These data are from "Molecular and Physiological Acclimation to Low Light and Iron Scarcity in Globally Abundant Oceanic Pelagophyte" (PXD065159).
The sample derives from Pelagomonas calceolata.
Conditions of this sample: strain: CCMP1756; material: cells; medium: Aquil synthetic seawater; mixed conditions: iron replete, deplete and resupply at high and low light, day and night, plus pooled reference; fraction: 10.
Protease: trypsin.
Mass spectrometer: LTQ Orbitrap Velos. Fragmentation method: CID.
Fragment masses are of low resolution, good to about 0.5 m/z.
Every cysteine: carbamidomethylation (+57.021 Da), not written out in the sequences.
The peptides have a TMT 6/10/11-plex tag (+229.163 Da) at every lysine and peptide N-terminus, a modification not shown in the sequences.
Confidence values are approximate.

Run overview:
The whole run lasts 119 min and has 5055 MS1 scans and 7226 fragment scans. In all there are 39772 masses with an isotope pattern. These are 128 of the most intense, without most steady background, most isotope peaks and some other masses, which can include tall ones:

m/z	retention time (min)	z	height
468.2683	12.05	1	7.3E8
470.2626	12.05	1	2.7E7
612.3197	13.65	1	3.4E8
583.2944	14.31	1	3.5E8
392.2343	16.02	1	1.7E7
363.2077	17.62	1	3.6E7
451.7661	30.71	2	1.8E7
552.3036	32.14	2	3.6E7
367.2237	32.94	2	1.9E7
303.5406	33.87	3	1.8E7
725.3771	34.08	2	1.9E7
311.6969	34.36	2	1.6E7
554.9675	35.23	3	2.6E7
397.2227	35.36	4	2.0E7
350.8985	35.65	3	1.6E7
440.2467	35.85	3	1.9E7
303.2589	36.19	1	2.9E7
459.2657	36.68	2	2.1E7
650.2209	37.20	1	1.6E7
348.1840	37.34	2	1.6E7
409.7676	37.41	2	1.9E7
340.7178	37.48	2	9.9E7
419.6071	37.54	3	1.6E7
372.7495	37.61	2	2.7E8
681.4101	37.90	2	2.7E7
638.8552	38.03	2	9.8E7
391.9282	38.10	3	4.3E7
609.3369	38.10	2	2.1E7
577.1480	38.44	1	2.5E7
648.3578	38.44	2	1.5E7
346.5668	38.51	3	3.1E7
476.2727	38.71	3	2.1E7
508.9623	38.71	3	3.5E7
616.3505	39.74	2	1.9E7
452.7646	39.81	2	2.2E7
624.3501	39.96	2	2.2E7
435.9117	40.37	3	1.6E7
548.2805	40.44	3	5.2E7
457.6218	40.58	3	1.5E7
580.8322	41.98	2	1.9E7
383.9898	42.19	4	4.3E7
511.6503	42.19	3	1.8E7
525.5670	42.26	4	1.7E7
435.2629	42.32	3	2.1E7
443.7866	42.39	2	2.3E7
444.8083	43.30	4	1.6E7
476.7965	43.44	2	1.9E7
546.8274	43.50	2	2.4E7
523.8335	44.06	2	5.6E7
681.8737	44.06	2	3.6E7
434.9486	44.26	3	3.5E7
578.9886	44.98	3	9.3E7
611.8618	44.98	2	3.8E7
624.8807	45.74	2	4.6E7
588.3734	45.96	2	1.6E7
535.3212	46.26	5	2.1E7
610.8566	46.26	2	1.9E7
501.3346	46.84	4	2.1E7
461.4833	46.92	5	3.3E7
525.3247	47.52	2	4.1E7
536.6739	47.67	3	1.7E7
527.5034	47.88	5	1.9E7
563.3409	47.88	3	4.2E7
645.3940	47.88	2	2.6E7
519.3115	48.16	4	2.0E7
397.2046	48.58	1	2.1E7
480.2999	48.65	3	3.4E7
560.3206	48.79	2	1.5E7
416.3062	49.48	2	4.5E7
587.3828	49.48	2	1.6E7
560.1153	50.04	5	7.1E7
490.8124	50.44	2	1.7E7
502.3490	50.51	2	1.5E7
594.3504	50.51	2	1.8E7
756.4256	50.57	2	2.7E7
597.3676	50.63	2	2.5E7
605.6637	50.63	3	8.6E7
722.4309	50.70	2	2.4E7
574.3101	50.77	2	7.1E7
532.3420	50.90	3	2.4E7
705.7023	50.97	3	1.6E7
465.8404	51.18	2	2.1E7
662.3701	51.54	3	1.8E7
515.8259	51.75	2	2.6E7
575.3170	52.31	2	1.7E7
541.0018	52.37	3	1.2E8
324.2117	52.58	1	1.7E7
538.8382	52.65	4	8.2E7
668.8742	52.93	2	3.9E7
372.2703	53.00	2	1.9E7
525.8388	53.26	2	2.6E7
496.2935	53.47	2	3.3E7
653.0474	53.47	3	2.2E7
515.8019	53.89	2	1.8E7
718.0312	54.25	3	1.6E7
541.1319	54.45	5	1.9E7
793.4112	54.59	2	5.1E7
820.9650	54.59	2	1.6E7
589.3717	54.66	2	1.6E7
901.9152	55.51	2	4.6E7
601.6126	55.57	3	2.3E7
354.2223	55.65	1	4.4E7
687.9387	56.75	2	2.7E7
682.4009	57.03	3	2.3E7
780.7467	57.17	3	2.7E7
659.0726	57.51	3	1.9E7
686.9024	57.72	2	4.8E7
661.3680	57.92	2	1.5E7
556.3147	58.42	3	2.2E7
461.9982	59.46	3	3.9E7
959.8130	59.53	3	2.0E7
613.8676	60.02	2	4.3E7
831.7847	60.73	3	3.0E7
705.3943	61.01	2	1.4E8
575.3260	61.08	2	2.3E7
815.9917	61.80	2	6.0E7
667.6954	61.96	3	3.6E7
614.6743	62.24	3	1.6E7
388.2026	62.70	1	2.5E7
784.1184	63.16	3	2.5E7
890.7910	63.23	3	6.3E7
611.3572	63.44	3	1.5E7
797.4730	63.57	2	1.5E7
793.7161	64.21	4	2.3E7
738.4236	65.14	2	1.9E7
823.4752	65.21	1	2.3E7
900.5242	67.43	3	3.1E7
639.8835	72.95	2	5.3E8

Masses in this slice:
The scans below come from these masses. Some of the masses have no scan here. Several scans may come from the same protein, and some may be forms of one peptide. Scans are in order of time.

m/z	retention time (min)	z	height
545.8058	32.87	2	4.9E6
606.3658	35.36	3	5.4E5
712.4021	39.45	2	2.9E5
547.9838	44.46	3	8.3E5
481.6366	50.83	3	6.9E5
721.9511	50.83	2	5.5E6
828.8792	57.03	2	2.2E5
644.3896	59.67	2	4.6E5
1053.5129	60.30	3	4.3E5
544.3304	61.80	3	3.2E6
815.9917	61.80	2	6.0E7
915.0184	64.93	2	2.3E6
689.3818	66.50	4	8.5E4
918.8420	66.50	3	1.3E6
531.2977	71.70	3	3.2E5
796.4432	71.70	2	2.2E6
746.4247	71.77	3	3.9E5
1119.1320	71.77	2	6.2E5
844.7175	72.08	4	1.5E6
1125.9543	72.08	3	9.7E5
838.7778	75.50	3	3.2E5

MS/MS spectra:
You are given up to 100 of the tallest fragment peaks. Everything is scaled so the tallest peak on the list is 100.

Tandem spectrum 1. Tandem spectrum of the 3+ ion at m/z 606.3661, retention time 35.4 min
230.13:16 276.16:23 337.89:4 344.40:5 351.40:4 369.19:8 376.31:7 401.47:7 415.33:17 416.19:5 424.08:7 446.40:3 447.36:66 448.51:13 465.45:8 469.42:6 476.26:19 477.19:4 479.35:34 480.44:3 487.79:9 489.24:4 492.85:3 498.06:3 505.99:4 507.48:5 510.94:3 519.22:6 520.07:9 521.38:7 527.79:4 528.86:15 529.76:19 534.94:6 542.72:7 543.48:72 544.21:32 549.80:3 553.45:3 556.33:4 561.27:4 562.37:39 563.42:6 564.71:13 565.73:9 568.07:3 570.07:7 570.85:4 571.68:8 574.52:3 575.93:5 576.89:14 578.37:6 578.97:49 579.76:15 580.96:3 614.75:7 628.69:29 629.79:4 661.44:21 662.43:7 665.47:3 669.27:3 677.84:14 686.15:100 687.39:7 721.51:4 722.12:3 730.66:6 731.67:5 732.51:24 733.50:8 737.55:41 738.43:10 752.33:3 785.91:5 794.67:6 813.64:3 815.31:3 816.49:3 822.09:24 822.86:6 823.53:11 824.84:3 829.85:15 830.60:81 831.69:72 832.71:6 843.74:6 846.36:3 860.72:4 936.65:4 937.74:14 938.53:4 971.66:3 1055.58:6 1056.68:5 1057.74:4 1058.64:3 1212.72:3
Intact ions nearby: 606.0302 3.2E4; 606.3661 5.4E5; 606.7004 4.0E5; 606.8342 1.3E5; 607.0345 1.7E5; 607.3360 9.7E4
Best match: NKQQQAVDAK 0.99
Source protein: RNA helicase (PCAL00307_LOCUS9199, A0A7S4E6S7)
Annotated peaks:
mz,ion
376.31,y1
415.33,b3(2+)
447.36,y2
448.51,y2 isotope
479.35,b4(2+)
543.48,b5(2+)
562.37,y3
563.42,y3 isotope
578.97,b6(2+)
628.69,b7(2+)
661.44,y4
662.43,y4 isotope
686.15,b8(2+)
721.51,b9(2+)
732.51,y5
733.50,y5 isotope
737.55,y9(2+)

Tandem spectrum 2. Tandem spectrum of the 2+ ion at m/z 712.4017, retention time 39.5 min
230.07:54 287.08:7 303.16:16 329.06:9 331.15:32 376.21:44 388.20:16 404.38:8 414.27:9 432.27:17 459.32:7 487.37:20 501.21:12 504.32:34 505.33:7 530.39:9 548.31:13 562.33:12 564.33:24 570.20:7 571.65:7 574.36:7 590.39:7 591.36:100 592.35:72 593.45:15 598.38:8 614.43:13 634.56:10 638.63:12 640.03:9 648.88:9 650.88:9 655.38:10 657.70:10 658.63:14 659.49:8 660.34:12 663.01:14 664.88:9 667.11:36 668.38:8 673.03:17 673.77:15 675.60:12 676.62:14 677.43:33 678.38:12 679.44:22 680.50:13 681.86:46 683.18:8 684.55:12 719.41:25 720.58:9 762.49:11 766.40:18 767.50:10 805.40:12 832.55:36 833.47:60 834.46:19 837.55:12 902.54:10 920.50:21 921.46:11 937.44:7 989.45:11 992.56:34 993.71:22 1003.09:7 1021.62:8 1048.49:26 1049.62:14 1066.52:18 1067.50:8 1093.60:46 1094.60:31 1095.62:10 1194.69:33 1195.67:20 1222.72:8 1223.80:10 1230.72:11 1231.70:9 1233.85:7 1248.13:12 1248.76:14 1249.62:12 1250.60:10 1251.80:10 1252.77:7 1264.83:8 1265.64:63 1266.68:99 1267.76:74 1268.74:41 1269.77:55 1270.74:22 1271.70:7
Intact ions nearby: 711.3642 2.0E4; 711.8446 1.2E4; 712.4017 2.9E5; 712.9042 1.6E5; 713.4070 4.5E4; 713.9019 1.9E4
Best match: TTCLQSQK 0.99
Source protein: Ubiquitin carboxyl-terminal hydrolase (PECAL_4P11170, A0A8J2SJ54)
Annotated peaks:
mz,ion
303.16,a1
331.15,b1
376.21,y1
404.38,a2
414.27,b2-H2O
432.27,b2
504.32,y2
505.33,y2 isotope
564.33,a3
591.36,y3
719.41,y4
720.58,y4 isotope
805.40,a5
832.55,y5
833.47,b5
834.46,b5 isotope
902.54,b6-H2O
920.50,b6
921.46,b6 isotope
992.56,y6
993.71,y6 isotope
1048.49,b7
1049.62,b7 isotope
1093.60,y7
1094.60,y7 isotope

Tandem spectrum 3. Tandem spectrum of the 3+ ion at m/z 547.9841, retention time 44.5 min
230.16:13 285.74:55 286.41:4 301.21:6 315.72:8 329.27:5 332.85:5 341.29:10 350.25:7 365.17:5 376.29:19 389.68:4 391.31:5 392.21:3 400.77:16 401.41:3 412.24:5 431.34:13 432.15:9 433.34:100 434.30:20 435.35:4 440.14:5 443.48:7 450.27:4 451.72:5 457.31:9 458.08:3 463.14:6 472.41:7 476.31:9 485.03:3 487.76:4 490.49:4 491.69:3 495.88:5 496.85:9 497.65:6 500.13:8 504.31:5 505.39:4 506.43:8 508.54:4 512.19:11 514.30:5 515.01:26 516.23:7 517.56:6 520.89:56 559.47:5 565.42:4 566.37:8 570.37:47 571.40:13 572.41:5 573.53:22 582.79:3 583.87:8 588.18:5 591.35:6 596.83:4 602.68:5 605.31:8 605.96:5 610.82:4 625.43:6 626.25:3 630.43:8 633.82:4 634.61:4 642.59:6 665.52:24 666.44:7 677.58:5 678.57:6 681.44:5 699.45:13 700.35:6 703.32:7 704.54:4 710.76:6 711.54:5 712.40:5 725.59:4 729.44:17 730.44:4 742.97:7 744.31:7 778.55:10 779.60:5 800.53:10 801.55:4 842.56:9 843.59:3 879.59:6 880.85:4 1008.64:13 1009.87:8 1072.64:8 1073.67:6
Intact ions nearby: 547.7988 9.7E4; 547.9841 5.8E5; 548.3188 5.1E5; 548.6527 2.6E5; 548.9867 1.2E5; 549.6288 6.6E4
Best match: VM[Oxidation]PGVLTEHGK 0.99
Source protein: Citrate synthase (PECAL_4P21500, A0A8J2X0B7)
Annotated peaks:
mz,ion
285.74,y3(2+)
329.27,b1
376.29,y1
400.77,y5(2+)
433.34,y2
434.30,y2 isotope
457.31,y6(2+)
476.31,b2
570.37,y3
571.40,y3 isotope
583.87,y9(2+)
630.43,b4
681.44,y4-H2O
699.45,y4
700.35,y4 isotope
729.44,b5
730.44,b5 isotope
800.53,y5
801.55,y5 isotope
842.56,b6
843.59,b6 isotope
1072.64,b8
1073.67,b8 isotope

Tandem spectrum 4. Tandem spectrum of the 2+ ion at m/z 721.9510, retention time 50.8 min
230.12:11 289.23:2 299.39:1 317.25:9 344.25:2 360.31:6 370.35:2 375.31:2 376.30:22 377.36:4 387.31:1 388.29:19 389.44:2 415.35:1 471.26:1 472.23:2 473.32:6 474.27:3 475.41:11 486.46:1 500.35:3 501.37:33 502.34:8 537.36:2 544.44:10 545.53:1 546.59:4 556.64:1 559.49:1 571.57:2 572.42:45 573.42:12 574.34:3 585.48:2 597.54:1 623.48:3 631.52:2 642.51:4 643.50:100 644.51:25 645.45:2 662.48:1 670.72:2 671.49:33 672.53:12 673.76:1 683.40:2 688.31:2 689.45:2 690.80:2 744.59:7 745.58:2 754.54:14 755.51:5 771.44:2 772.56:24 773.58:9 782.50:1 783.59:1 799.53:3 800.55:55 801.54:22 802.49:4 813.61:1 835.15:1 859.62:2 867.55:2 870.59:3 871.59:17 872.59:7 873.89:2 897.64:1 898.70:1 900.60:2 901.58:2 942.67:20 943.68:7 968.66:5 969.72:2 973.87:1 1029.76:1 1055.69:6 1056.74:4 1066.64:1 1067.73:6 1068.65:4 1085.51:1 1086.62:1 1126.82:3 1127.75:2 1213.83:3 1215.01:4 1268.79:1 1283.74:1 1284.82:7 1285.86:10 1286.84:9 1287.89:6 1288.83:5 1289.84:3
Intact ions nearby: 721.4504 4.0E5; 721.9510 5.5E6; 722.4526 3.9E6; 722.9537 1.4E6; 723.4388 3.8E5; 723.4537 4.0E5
Best match: SALAVEPAVK 0.99
Source protein: Uncharacterized protein (PCAL00307_LOCUS3164, A0A7S3ZMA6)
Annotated peaks:
mz,ion
317.25,b1
360.31,a2
376.30,y1
377.36,y1 isotope
388.29,b2
389.44,b2 isotope
473.32,a3
475.41,y2
501.37,b3
502.34,b3 isotope
544.44,a4
572.42,b4
573.42,b4 isotope
643.50,y4
644.51,y4 isotope
671.49,b5
672.53,b5 isotope
754.54,y5-H2O
772.56,y5
773.58,y5 isotope
800.55,b6
801.54,b6 isotope
871.59,y6
872.59,y6 isotope
942.67,y7
943.68,y7 isotope
968.66,b8
969.72,b8 isotope
1055.69,y8
1056.74,y8 isotope
1067.73,b9
1068.65,b9 isotope
1126.82,y9

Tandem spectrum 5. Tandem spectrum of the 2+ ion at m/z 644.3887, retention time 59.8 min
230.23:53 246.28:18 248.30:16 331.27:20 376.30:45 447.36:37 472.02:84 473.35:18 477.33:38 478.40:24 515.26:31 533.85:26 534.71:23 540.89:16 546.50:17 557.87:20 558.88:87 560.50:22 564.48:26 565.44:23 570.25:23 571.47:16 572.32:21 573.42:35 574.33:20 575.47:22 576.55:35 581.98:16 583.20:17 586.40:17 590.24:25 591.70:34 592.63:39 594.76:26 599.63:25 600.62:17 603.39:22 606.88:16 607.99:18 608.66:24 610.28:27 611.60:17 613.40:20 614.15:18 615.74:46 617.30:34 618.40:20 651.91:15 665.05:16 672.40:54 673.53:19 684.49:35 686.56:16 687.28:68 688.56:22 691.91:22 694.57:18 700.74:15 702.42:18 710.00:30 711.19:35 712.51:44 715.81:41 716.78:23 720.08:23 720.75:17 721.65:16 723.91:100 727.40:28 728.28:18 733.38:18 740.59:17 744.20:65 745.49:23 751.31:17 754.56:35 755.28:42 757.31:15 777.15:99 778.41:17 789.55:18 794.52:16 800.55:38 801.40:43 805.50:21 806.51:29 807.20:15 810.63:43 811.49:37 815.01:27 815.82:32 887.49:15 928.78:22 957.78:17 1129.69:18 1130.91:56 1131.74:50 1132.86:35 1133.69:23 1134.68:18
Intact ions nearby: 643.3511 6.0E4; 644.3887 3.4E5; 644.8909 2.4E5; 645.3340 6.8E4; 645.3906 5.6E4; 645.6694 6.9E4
Best match: TFSFVTK 0.90
Source protein: Large ribosomal subunit protein uL11m (PCAL00307_LOCUS7608, A0A7S3ZSA6)
Annotated peaks:
mz,ion
331.27,b1
376.30,y1
477.33,y2
576.55,y3
694.57,b4-H2O
712.51,b4
810.63,y5
957.78,y6

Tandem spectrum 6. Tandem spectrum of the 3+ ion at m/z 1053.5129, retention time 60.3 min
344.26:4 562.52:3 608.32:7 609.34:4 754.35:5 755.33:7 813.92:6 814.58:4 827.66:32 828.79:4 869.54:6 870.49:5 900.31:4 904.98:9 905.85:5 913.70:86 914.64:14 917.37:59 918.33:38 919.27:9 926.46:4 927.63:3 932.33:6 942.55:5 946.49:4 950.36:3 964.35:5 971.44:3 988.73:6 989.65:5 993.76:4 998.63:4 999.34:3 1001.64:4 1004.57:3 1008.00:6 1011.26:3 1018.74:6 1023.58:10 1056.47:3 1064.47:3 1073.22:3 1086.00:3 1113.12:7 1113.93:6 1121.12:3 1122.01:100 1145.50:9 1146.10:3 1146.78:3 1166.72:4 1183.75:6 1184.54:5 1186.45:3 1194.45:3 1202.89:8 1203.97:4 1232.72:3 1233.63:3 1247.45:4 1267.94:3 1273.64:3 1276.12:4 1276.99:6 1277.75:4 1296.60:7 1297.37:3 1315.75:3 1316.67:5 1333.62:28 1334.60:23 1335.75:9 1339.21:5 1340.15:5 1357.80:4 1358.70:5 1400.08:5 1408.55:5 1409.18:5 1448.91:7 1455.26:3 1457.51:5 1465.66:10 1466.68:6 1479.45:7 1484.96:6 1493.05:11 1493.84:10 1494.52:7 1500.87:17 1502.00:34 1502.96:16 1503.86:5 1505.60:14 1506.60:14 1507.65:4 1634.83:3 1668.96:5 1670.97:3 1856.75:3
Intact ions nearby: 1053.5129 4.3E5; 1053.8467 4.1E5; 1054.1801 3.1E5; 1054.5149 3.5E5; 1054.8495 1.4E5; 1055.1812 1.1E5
Best match: NTYFNGEQLKGDTSLDYSANFCR 0.99
Source protein: Citrate synthase (PECAL_4P21500, A0A8J2X0B7)
Annotated peaks:
mz,ion
344.26,b1
608.32,b3
609.34,b3 isotope
754.35,y6
755.33,b4
827.66,b10(2+)
869.54,b5
913.70,b12(2+)
917.37,y7
918.33,y7 isotope
926.46,b6
988.73,y15(2+)
1122.01,b16(2+)
1145.50,y9
1276.12,y20(2+)
1296.60,b9
1333.62,y11
1334.60,y11 isotope
1339.21,b20(2+)
1357.80,y21(2+)
1493.05,b22(2+)
1505.60,y13
1506.60,y13 isotope

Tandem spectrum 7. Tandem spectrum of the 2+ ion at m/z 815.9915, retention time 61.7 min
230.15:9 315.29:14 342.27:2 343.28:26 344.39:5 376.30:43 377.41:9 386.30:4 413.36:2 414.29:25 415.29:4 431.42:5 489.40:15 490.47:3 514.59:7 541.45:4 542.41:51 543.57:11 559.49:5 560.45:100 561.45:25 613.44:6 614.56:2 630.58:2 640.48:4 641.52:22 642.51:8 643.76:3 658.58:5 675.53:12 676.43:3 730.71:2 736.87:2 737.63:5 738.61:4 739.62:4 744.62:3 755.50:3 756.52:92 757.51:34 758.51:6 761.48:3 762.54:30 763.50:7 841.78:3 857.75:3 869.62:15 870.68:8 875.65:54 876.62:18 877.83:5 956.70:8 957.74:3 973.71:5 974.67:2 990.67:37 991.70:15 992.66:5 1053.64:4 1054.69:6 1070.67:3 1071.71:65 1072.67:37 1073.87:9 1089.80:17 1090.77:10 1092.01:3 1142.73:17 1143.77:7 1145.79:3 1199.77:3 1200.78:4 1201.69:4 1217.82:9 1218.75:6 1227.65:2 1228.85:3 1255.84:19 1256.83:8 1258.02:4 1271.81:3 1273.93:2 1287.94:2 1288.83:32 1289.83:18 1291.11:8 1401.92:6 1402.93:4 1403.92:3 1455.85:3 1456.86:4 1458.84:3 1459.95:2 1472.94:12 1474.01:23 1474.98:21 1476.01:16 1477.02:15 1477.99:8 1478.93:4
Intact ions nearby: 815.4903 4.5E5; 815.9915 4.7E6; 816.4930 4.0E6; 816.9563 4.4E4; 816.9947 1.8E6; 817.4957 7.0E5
Best match: IAQVDISDAIK 0.99
Source protein: ATPase F1/V1/A1 complex alpha/beta subunit N-terminal domain-containing protein (PCAL00307_LOCUS3407, A0A7S4E463)
Annotated peaks:
mz,ion
315.29,a1
343.28,b1
376.30,y1
377.41,y1 isotope
386.30,a2
414.29,b2
415.29,b2 isotope
489.40,y2
490.47,y2 isotope
514.59,a3
542.41,b3
543.57,b3 isotope
560.45,y3
561.45,y3 isotope
613.44,a4
641.52,b4
642.51,b4 isotope
658.58,y4-NH3
675.53,y4
676.43,y4 isotope
744.62,y5-H2O
756.52,b5
757.51,b5 isotope
762.54,y5
763.50,y5 isotope
869.62,b6
870.68,b6 isotope
875.65,y6
876.62,y6 isotope
956.70,b7
957.74,b7 isotope
973.71,y7-NH3
974.67,y7-NH3 isotope
990.67,y7
991.70,y7 isotope
1053.64,b8-H2O
1054.69,b8-NH3
1071.71,b8
1072.67,b8 isotope
1089.80,y8
1090.77,y8 isotope
1142.73,b9
1143.77,b9 isotope
1199.77,y9-H2O
1200.78,y9-NH3
1201.69,y9-NH3 isotope
1217.82,y9
1218.75,y9 isotope
1255.84,b10
1256.83,b10 isotope
1271.81,y10-NH3
1288.83,y10
1289.83,y10 isotope

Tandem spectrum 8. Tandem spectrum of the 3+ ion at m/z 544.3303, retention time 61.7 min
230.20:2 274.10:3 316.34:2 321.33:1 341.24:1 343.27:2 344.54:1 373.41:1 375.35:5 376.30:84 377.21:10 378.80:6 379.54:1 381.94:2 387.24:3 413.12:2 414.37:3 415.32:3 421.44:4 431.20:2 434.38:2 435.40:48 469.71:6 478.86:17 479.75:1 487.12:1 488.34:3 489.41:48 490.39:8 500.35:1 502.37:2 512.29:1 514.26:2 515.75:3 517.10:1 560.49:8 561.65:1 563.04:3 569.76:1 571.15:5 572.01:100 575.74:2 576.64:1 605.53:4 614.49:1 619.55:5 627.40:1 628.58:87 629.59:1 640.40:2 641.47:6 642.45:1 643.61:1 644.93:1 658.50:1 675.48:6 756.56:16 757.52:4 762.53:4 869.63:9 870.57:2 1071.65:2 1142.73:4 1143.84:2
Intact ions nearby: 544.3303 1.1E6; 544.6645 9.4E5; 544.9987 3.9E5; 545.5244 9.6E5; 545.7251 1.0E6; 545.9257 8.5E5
Same neutral mass as scan 7, at another charge and at about the same time. The peaks in common include scan 7's b5, b6, b9, y1, y2, y3, y4 and y5.
Best match: IAQVDISDAIK 0.99
Source protein: ATPase F1/V1/A1 complex alpha/beta subunit N-terminal domain-containing protein (PCAL00307_LOCUS3407, A0A7S4E463)
Annotated peaks:
mz,ion
376.30,y1
377.21,y1 isotope
378.80,b5(2+)
381.94,y5(2+)
414.37,b2
435.40,b6(2+)
478.86,b7(2+)
489.41,y2
490.39,y2 isotope
560.49,y3
561.65,y3 isotope
563.04,b9-H2O(2+)
572.01,b9(2+)
619.55,b10-H2O(2+)
628.58,b10(2+)
641.47,b4
642.45,b4 isotope
675.48,y4
756.56,b5
757.52,b5 isotope
762.53,y5
869.63,b6
870.57,b6 isotope
1142.73,b9
1143.84,b9 isotope

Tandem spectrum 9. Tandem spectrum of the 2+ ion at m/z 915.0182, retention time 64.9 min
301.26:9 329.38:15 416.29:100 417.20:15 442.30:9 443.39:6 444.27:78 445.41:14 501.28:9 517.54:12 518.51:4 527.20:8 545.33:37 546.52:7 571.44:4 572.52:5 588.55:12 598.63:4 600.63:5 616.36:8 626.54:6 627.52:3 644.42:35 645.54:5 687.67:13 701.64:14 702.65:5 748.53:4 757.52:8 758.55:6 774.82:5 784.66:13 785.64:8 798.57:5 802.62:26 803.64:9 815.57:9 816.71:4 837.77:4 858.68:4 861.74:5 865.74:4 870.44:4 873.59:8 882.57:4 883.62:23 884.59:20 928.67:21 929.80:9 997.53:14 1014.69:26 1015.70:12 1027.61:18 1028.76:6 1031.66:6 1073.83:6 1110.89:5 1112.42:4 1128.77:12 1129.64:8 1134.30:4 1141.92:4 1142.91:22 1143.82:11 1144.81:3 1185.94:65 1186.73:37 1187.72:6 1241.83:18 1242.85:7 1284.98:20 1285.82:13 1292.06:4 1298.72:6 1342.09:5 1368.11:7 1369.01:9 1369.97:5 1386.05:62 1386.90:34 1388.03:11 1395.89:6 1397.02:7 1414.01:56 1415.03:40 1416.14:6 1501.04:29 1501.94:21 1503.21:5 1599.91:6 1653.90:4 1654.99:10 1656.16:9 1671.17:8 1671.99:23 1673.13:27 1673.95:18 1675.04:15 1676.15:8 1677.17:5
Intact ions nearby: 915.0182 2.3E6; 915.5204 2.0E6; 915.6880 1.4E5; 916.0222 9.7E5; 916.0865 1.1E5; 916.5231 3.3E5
Best match: VDTVGTVLQVGDGIAR 0.99
Source protein: ATPase F1/V1/A1 complex alpha/beta subunit N-terminal domain-containing protein (PCAL00307_LOCUS3407, A0A7S4E463)
Annotated peaks:
mz,ion
301.26,a1
329.38,b1
416.29,y4 or a2
444.27,b2
445.41,b2 isotope
517.54,a3
545.33,b3
546.52,b3 isotope
571.44,y6-NH3
588.55,y6
626.54,b4-H2O
644.42,b4
645.54,b4 isotope
687.67,y7
701.64,b5
702.65,b5 isotope
784.66,b6-H2O
785.64,b6-H2O isotope
798.57,y8-NH3
802.62,b6
803.64,b6 isotope
815.57,y8
816.71,y8 isotope
873.59,a7
883.62,b7-H2O
928.67,y9
929.80,y9 isotope
1014.69,b8
1015.70,b8 isotope
1027.61,y10
1028.76,y10 isotope
1110.89,y11-H2O
1128.77,y11
1129.64,y11 isotope
1142.91,b9
1143.82,b9 isotope
1185.94,y12
1241.83,b10
1242.85,b10 isotope
1284.98,y13
1285.82,y13 isotope
1298.72,b11
1386.05,y14
1386.90,y14 isotope
1395.89,b12-H2O
1397.02,b12-NH3
1414.01,b12
1415.03,b12 isotope
1501.04,y15
1501.94,y15 isotope
1654.99,b15
1656.16,b15 isotope

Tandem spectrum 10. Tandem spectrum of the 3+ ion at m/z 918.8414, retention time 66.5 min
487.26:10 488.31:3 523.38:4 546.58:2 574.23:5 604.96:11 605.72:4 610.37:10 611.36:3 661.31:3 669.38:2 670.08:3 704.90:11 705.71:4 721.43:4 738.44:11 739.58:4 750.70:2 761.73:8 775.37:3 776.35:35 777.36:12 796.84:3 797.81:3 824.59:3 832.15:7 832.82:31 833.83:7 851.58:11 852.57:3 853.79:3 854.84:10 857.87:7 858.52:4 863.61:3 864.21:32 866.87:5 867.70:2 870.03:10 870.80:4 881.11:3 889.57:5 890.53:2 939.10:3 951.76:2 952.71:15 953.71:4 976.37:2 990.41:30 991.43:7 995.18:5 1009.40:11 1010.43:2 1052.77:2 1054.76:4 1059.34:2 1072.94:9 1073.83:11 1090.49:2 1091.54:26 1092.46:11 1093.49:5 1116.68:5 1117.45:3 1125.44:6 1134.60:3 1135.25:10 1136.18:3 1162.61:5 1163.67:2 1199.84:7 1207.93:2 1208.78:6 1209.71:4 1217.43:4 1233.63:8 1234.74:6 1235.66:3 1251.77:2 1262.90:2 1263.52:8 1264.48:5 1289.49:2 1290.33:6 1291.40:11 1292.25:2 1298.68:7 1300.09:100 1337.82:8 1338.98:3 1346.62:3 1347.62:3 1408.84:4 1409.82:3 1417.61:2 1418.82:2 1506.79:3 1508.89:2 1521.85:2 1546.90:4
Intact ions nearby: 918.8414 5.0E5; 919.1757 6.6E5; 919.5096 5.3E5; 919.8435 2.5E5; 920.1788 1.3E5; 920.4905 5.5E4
Best match: GAESSDLSDAALAEKLQSKF 0.99
Source protein: Uncharacterized protein (PCAL00307_LOCUS3164, A0A7S3ZMA6)
Annotated peaks:
mz,ion
487.26,b3
488.31,b3 isotope
523.38,y2
574.23,b4
604.96,y6(2+)
610.37,y3
611.36,y3 isotope
661.31,b5
704.90,y8(2+)
721.43,y4-NH3
738.44,y4
739.58,y4 isotope
761.73,y9(2+)
776.35,b6
777.36,b6 isotope
832.82,y11(2+)
851.58,y5
852.57,y5 isotope
864.21,b19(3+)
952.71,b15(2+)
990.41,y14(2+)
1009.40,b16(2+)
1072.94,b17(2+)
1091.54,b9
1092.46,b9 isotope
1116.68,b18(2+)
1162.61,b10
1163.67,b10 isotope
1208.78,y6
1209.71,y6 isotope
1233.63,b11
1337.82,y7
1338.98,y7 isotope
1346.62,b12
1347.62,b12 isotope
1408.84,y8
1409.82,y8 isotope
1417.61,b13
1521.85,y9
1546.90,b14

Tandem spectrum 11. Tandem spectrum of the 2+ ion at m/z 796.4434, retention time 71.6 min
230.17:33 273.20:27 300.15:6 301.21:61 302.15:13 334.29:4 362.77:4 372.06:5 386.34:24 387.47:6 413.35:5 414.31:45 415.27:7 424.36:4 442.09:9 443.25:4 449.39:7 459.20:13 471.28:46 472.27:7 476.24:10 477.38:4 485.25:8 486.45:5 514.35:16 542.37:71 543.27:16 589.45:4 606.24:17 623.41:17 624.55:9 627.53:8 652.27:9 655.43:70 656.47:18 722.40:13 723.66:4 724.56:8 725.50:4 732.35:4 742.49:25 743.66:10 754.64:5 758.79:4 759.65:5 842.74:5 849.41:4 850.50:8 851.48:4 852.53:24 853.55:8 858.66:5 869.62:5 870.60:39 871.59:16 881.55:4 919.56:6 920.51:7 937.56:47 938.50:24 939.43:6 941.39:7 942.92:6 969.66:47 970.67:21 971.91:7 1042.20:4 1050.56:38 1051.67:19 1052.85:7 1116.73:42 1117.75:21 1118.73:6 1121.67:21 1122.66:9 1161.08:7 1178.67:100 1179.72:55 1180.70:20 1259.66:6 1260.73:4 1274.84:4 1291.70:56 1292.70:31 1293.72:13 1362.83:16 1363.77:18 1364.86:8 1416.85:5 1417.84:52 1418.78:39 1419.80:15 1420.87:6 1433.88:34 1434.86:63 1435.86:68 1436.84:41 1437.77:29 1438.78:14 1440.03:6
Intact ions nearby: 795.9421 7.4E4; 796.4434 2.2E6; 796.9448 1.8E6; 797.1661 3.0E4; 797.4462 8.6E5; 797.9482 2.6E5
Best match: AIGALSQVFWDR 0.99
Source protein: Citrate synthase (PECAL_4P21500, A0A8J2X0B7)
Annotated peaks:
mz,ion
273.20,a1
301.21,b1
386.34,a2
414.31,b2
415.27,b2 isotope
459.20,y3-NH3
471.28,b3
472.27,b3 isotope
476.24,y3
477.38,y3 isotope
514.35,a4
542.37,b4
543.27,b4 isotope
606.24,y4-NH3
623.41,y4
624.55,y4 isotope
627.53,a5
655.43,b5
656.47,b5 isotope
722.40,y5
724.56,b6-H2O
725.50,b6-H2O isotope
742.49,b6
743.66,b6 isotope
850.50,y6
851.48,y6 isotope
852.53,b7-H2O
870.60,b7
871.59,b7 isotope
919.56,y7-H2O
920.51,y7-NH3
937.56,y7
938.50,y7 isotope
969.66,b8
970.67,b8 isotope
1050.56,y8
1051.67,y8 isotope
1116.73,b9
1117.75,b9 isotope
1121.67,y9
1122.66,y9 isotope
1178.67,y10
1179.72,y10 isotope
1291.70,y11
1292.70,y11 isotope
1417.84,b11
1418.78,b11 isotope

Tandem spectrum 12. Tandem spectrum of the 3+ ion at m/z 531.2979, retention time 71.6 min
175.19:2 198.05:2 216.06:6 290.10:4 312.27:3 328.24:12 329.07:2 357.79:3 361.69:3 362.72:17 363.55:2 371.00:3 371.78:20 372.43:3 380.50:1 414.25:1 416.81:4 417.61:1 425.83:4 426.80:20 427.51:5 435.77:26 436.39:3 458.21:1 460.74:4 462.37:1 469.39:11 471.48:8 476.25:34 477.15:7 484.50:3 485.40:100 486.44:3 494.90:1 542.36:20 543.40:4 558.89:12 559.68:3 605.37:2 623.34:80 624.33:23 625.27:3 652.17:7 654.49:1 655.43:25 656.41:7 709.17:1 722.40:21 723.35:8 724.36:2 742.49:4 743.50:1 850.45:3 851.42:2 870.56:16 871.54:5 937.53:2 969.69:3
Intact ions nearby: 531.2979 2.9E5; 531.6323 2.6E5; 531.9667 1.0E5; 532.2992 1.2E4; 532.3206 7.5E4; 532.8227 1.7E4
The same neutral mass as scan 11, at another charge and at about the same time. The peaks in common include scan 11's b6, b7, b8, y3, y4, y5, y6 and y7.
Best match: AIGALSQVFWDR 0.99
Source protein: Citrate synthase (PECAL_4P21500, A0A8J2X0B7)
Annotated peaks:
mz,ion
175.19,y1
290.10,y2
312.27,y4(2+)
328.24,b5(2+)
361.69,y5(2+)
362.72,b6-H2O(2+)
371.78,b6(2+)
416.81,y6-H2O(2+)
425.83,y6(2+)
426.80,b7-H2O(2+)
435.77,b7(2+)
469.39,y7(2+)
471.48,b3
476.25,y3
477.15,y3 isotope
485.40,b8(2+)
542.36,b4
543.40,b4 isotope
558.89,b9(2+)
605.37,y4-H2O
623.34,y4
624.33,y4 isotope
655.43,b5
656.41,b5 isotope
722.40,y5
723.35,y5 isotope
742.49,b6
743.50,b6 isotope
850.45,y6
851.42,y6 isotope
870.56,b7
871.54,b7 isotope
937.53,y7
969.69,b8

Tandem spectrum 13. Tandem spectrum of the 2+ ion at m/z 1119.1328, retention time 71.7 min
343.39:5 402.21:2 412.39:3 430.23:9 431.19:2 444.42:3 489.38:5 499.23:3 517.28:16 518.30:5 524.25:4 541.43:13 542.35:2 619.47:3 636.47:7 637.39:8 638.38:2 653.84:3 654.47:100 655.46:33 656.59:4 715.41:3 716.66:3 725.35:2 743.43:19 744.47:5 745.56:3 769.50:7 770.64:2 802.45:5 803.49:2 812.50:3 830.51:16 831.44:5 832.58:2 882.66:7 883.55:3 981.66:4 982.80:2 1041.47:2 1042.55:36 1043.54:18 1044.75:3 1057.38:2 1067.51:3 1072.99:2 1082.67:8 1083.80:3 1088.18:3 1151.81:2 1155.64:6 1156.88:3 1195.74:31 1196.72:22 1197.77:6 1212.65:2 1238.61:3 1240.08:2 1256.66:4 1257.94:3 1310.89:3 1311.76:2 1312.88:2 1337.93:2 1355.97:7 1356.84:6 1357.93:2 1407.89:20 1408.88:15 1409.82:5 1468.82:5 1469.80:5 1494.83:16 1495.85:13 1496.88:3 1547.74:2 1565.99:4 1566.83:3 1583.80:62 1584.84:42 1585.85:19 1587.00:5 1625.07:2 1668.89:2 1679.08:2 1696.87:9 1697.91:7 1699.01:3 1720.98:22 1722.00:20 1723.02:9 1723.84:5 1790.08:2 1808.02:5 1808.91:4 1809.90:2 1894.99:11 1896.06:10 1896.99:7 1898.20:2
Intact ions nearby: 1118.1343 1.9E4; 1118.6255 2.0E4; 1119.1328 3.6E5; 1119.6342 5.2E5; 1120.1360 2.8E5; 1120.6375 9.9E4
Best match: LSSPESPDLTVIDLPGIVR 0.99
Source protein: Dynamin-type G domain-containing protein (PECAL_5P09530, A0A8J2SYS0)
Annotated peaks:
mz,ion
343.39,b1
402.21,a2
412.39,b2-H2O
430.23,b2
431.19,b2 isotope
444.42,y4
489.38,a3
499.23,b3-H2O
517.28,b3
518.30,b3 isotope
524.25,y5-NH3
541.43,y5
542.35,y5 isotope
636.47,y6-H2O
637.39,y6-NH3
638.38,y6-NH3 isotope
654.47,y6
655.46,y6 isotope
715.41,a5
725.35,b5-H2O
743.43,b5
744.47,b5 isotope
769.50,y7
770.64,y7 isotope
802.45,a6
830.51,b6
831.44,b6 isotope
882.66,y8
883.55,y8 isotope
981.66,y9
982.80,y9 isotope
1042.55,b8
1043.54,b8 isotope
1082.67,y10
1083.80,y10 isotope
1155.64,b9
1195.74,y11
1196.72,y11 isotope
1238.61,b10-H2O
1256.66,b10
1310.89,y12
1311.76,y12 isotope
1407.89,y13
1408.88,y13 isotope
1468.82,b12
1469.80,b12 isotope
1494.83,y14
1495.85,y14 isotope
1583.80,b13
1584.84,b13 isotope
1696.87,b14
1697.91,b14 isotope
1720.98,y16
1722.00,y16 isotope
1808.02,y17
1808.91,y17 isotope
1894.99,y18
1896.06,y18 isotope

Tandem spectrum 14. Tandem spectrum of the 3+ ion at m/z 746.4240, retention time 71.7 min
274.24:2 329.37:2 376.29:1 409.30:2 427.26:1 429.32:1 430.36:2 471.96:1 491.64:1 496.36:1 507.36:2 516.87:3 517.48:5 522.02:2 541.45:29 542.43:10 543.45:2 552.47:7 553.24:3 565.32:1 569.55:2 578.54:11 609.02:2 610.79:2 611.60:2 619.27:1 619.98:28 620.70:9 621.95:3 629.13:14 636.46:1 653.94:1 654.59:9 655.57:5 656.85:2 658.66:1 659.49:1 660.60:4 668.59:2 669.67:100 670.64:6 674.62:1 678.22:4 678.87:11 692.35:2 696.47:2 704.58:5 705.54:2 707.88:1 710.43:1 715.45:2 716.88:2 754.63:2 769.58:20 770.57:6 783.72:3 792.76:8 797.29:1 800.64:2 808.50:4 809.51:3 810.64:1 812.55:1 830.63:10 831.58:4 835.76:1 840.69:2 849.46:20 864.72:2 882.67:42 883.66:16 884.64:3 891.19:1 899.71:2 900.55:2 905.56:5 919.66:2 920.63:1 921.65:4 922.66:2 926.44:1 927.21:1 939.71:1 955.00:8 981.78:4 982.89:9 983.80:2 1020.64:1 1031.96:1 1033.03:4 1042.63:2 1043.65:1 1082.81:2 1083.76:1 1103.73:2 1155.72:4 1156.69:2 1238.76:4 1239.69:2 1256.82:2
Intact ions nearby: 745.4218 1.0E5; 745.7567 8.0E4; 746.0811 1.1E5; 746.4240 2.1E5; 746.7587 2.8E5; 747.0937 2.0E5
Same neutral mass as scan 13, at another charge and at about the same time. The peaks in common include scan 13's b6, b8, b9, y5, y6, y7, y8 and y9.
Best match: LSSPESPDLTVIDLPGIVR 0.99
Source protein: Dynamin-type G domain-containing protein (PECAL_5P09530, A0A8J2SYS0)
Annotated peaks:
mz,ion
517.48,b3
541.45,y5
542.43,y5 isotope
578.54,b9(2+)
619.98,b10-H2O(2+)
629.13,b10(2+)
654.59,y6
655.57,y6 isotope
669.67,b11-H2O(2+)
704.58,y13(2+)
769.58,y7
770.57,y7 isotope
783.72,b13-H2O(2+)
792.76,b13(2+)
830.63,b6
831.58,b6 isotope
849.46,b14(2+)
882.67,y8
883.66,y8 isotope
981.78,y9
982.89,b17(2+)
1042.63,b8
1043.65,b8 isotope
1155.72,b9
1156.69,b9 isotope
1238.76,b10-H2O
1239.69,b10-H2O isotope

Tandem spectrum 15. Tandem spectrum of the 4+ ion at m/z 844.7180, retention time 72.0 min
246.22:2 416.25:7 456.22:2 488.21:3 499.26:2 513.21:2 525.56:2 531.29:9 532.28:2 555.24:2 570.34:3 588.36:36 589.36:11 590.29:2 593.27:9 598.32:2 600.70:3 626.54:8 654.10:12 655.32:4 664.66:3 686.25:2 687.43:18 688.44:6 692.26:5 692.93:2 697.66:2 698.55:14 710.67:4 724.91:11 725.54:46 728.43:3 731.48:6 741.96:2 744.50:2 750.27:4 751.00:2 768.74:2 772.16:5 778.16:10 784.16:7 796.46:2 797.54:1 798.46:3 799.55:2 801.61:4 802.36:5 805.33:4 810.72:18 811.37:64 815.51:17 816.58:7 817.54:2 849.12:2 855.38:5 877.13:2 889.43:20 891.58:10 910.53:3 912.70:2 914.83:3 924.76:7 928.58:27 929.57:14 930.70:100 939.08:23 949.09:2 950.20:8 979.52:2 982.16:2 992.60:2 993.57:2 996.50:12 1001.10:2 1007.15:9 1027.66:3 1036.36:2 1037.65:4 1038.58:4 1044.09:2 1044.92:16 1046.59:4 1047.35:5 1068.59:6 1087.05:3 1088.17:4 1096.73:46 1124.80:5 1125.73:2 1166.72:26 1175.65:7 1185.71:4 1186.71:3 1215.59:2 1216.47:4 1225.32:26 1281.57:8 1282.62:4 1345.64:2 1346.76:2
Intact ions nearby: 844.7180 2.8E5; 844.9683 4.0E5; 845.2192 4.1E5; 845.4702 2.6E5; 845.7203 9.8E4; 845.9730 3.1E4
Relative to scan 9, this peptide measures about 1546.82 Da heavier. The peaks in common include scan 9's y6, y7, y8, y9, y10 and y12.
Best match: QQIETYGQEIKVDTVGTVLQVGDGIAR 0.99
Source protein: ATPase F1/V1/A1 complex alpha/beta subunit N-terminal domain-containing protein (PCAL00307_LOCUS3407, A0A7S4E463)
Annotated peaks:
mz,ion
246.22,y2
416.25,y4
531.29,y5
532.28,y5 isotope
570.34,y6-H2O
588.36,y6
589.36,y6 isotope
654.10,b9(2+)
687.43,y7
688.44,y7 isotope
728.43,b4
751.00,y15(2+)
798.46,y8-NH3
799.55,y8-NH3 isotope
815.51,y8
816.58,y8 isotope
889.43,b11(2+)
910.53,y9-H2O
928.58,y9
929.57,y9 isotope
992.60,b6
993.57,b6 isotope
996.50,b13(2+)
1007.15,y26(3+)
1027.66,y10
1046.59,b14(2+)
1124.80,b16(2+)
1185.71,y12
1186.71,y12 isotope

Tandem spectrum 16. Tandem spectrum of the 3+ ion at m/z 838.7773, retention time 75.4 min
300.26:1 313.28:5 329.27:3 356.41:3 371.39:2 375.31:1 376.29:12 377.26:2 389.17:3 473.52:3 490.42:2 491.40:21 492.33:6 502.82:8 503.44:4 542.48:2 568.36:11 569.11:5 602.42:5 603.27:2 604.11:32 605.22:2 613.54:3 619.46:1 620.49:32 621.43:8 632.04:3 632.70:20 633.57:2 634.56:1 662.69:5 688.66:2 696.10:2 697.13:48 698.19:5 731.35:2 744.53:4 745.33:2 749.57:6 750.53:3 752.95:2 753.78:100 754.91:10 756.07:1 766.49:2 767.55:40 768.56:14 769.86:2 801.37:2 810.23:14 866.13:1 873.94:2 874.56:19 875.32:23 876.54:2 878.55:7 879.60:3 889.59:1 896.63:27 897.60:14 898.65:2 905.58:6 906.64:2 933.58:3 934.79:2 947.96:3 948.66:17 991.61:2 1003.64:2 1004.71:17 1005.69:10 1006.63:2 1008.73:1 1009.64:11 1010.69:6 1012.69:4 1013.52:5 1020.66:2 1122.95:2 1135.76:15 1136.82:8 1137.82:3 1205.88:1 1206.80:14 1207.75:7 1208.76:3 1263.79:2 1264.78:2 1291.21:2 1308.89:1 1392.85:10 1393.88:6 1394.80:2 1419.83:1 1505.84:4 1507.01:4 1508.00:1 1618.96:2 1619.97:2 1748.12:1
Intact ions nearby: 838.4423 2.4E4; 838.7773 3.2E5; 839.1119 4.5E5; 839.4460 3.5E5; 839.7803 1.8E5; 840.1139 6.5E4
Best match: VYGLDQVMAGELLEFEDK 0.99
Source protein: ATPase F1/V1/A1 complex alpha/beta subunit N-terminal domain-containing protein (PCAL00307_LOCUS3407, A0A7S4E463)
Annotated peaks:
mz,ion
329.27,b1
376.29,y1
377.26,y1 isotope
491.40,y2
568.36,b8(2+)
602.42,y3-H2O
603.27,y3-H2O isotope
604.11,b9(2+)
620.49,y3
621.43,y3 isotope
632.70,b10(2+)
697.13,b11(2+)
744.53,b12-H2O(2+)
753.78,b12(2+)
767.55,y4
768.56,y4 isotope
810.23,b13(2+)
874.56,b14(2+)
878.55,y5-H2O
896.63,y5
897.60,y5 isotope
905.58,b6
906.64,b6 isotope
991.61,y6-H2O
1004.71,b7
1005.69,b7 isotope
1009.64,y6
1010.69,y6 isotope
1135.76,b8
1136.82,b8 isotope
1206.80,b9
1207.75,b9 isotope
1263.79,b10
1264.78,b10 isotope
1392.85,b11
1393.88,b11 isotope
1505.84,b12
1507.01,b12 isotope
1618.96,b13

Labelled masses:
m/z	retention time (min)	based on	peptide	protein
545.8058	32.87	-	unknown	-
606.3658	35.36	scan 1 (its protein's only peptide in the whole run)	NKQQQAVDAK	RNA helicase (A0A7S4E6S7) (rests on one peptide)
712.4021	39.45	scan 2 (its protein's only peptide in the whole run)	TTCLQSQK	Ubiquitin carboxyl-terminal hydrolase (A0A8J2SJ54) (rests on one peptide)
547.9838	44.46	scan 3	VM[Oxidation]PGVLTEHGK	Citrate synthase (A0A8J2X0B7)
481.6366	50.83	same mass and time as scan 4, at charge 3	SALAVEPAVK	Uncharacterized protein (A0A7S3ZMA6)
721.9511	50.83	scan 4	SALAVEPAVK	Uncharacterized protein (A0A7S3ZMA6)
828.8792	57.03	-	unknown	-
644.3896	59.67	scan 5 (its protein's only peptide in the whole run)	TFSFVTK	Large ribosomal subunit protein uL11m (A0A7S3ZSA6) (rests on one peptide)
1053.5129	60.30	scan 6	NTYFNGEQLKGDTSLDYSANFCR	Citrate synthase (A0A8J2X0B7)
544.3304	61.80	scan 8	IAQVDISDAIK	ATPase F1/V1/A1 complex alpha/beta subunit N-terminal domain-containing protein (A0A7S4E463)
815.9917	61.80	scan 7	IAQVDISDAIK	ATPase F1/V1/A1 complex alpha/beta subunit N-terminal domain-containing protein (A0A7S4E463)
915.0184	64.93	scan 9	VDTVGTVLQVGDGIAR	ATPase F1/V1/A1 complex alpha/beta subunit N-terminal domain-containing protein (A0A7S4E463)
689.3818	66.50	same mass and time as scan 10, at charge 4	GAESSDLSDAALAEKLQSKF	Uncharacterized protein (A0A7S3ZMA6)
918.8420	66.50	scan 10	GAESSDLSDAALAEKLQSKF	Uncharacterized protein (A0A7S3ZMA6)
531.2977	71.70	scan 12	AIGALSQVFWDR	Citrate synthase (A0A8J2X0B7)
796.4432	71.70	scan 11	AIGALSQVFWDR	Citrate synthase (A0A8J2X0B7)
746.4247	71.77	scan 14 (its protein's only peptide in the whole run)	LSSPESPDLTVIDLPGIVR	Dynamin-type G domain-containing protein (A0A8J2SYS0) (rests on one peptide)
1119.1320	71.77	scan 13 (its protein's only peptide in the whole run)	LSSPESPDLTVIDLPGIVR	Dynamin-type G domain-containing protein (A0A8J2SYS0) (rests on one peptide)
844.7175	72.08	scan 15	QQIETYGQEIKVDTVGTVLQVGDGIAR	ATPase F1/V1/A1 complex alpha/beta subunit N-terminal domain-containing protein (A0A7S4E463)
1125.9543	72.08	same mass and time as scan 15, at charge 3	QQIETYGQEIKVDTVGTVLQVGDGIAR	ATPase F1/V1/A1 complex alpha/beta subunit N-terminal domain-containing protein (A0A7S4E463)
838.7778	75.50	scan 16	VYGLDQVMAGELLEFEDK	ATPase F1/V1/A1 complex alpha/beta subunit N-terminal domain-containing protein (A0A7S4E463)

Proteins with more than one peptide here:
- Scans 3, 6, 11 and 12: 3 peptides of Citrate synthase (PECAL_4P21500, A0A8J2X0B7). These scans cover residues 219-241, 385-395 and 431-442 of its 466 residues.
- Scans 4 and 10: 2 peptides of Uncharacterized protein (PCAL00307_LOCUS3164, A0A7S3ZMA6). These scans cover residues 198-207 and 317-336 of its 336 residues.
- Scans 7, 8, 9, 15 and 16: 4 peptides of ATPase F1/V1/A1 complex alpha/beta subunit N-terminal domain-containing protein (PCAL00307_LOCUS3407, A0A7S4E463). These scans cover residues 15-59 and 95-105 of its 117 residues.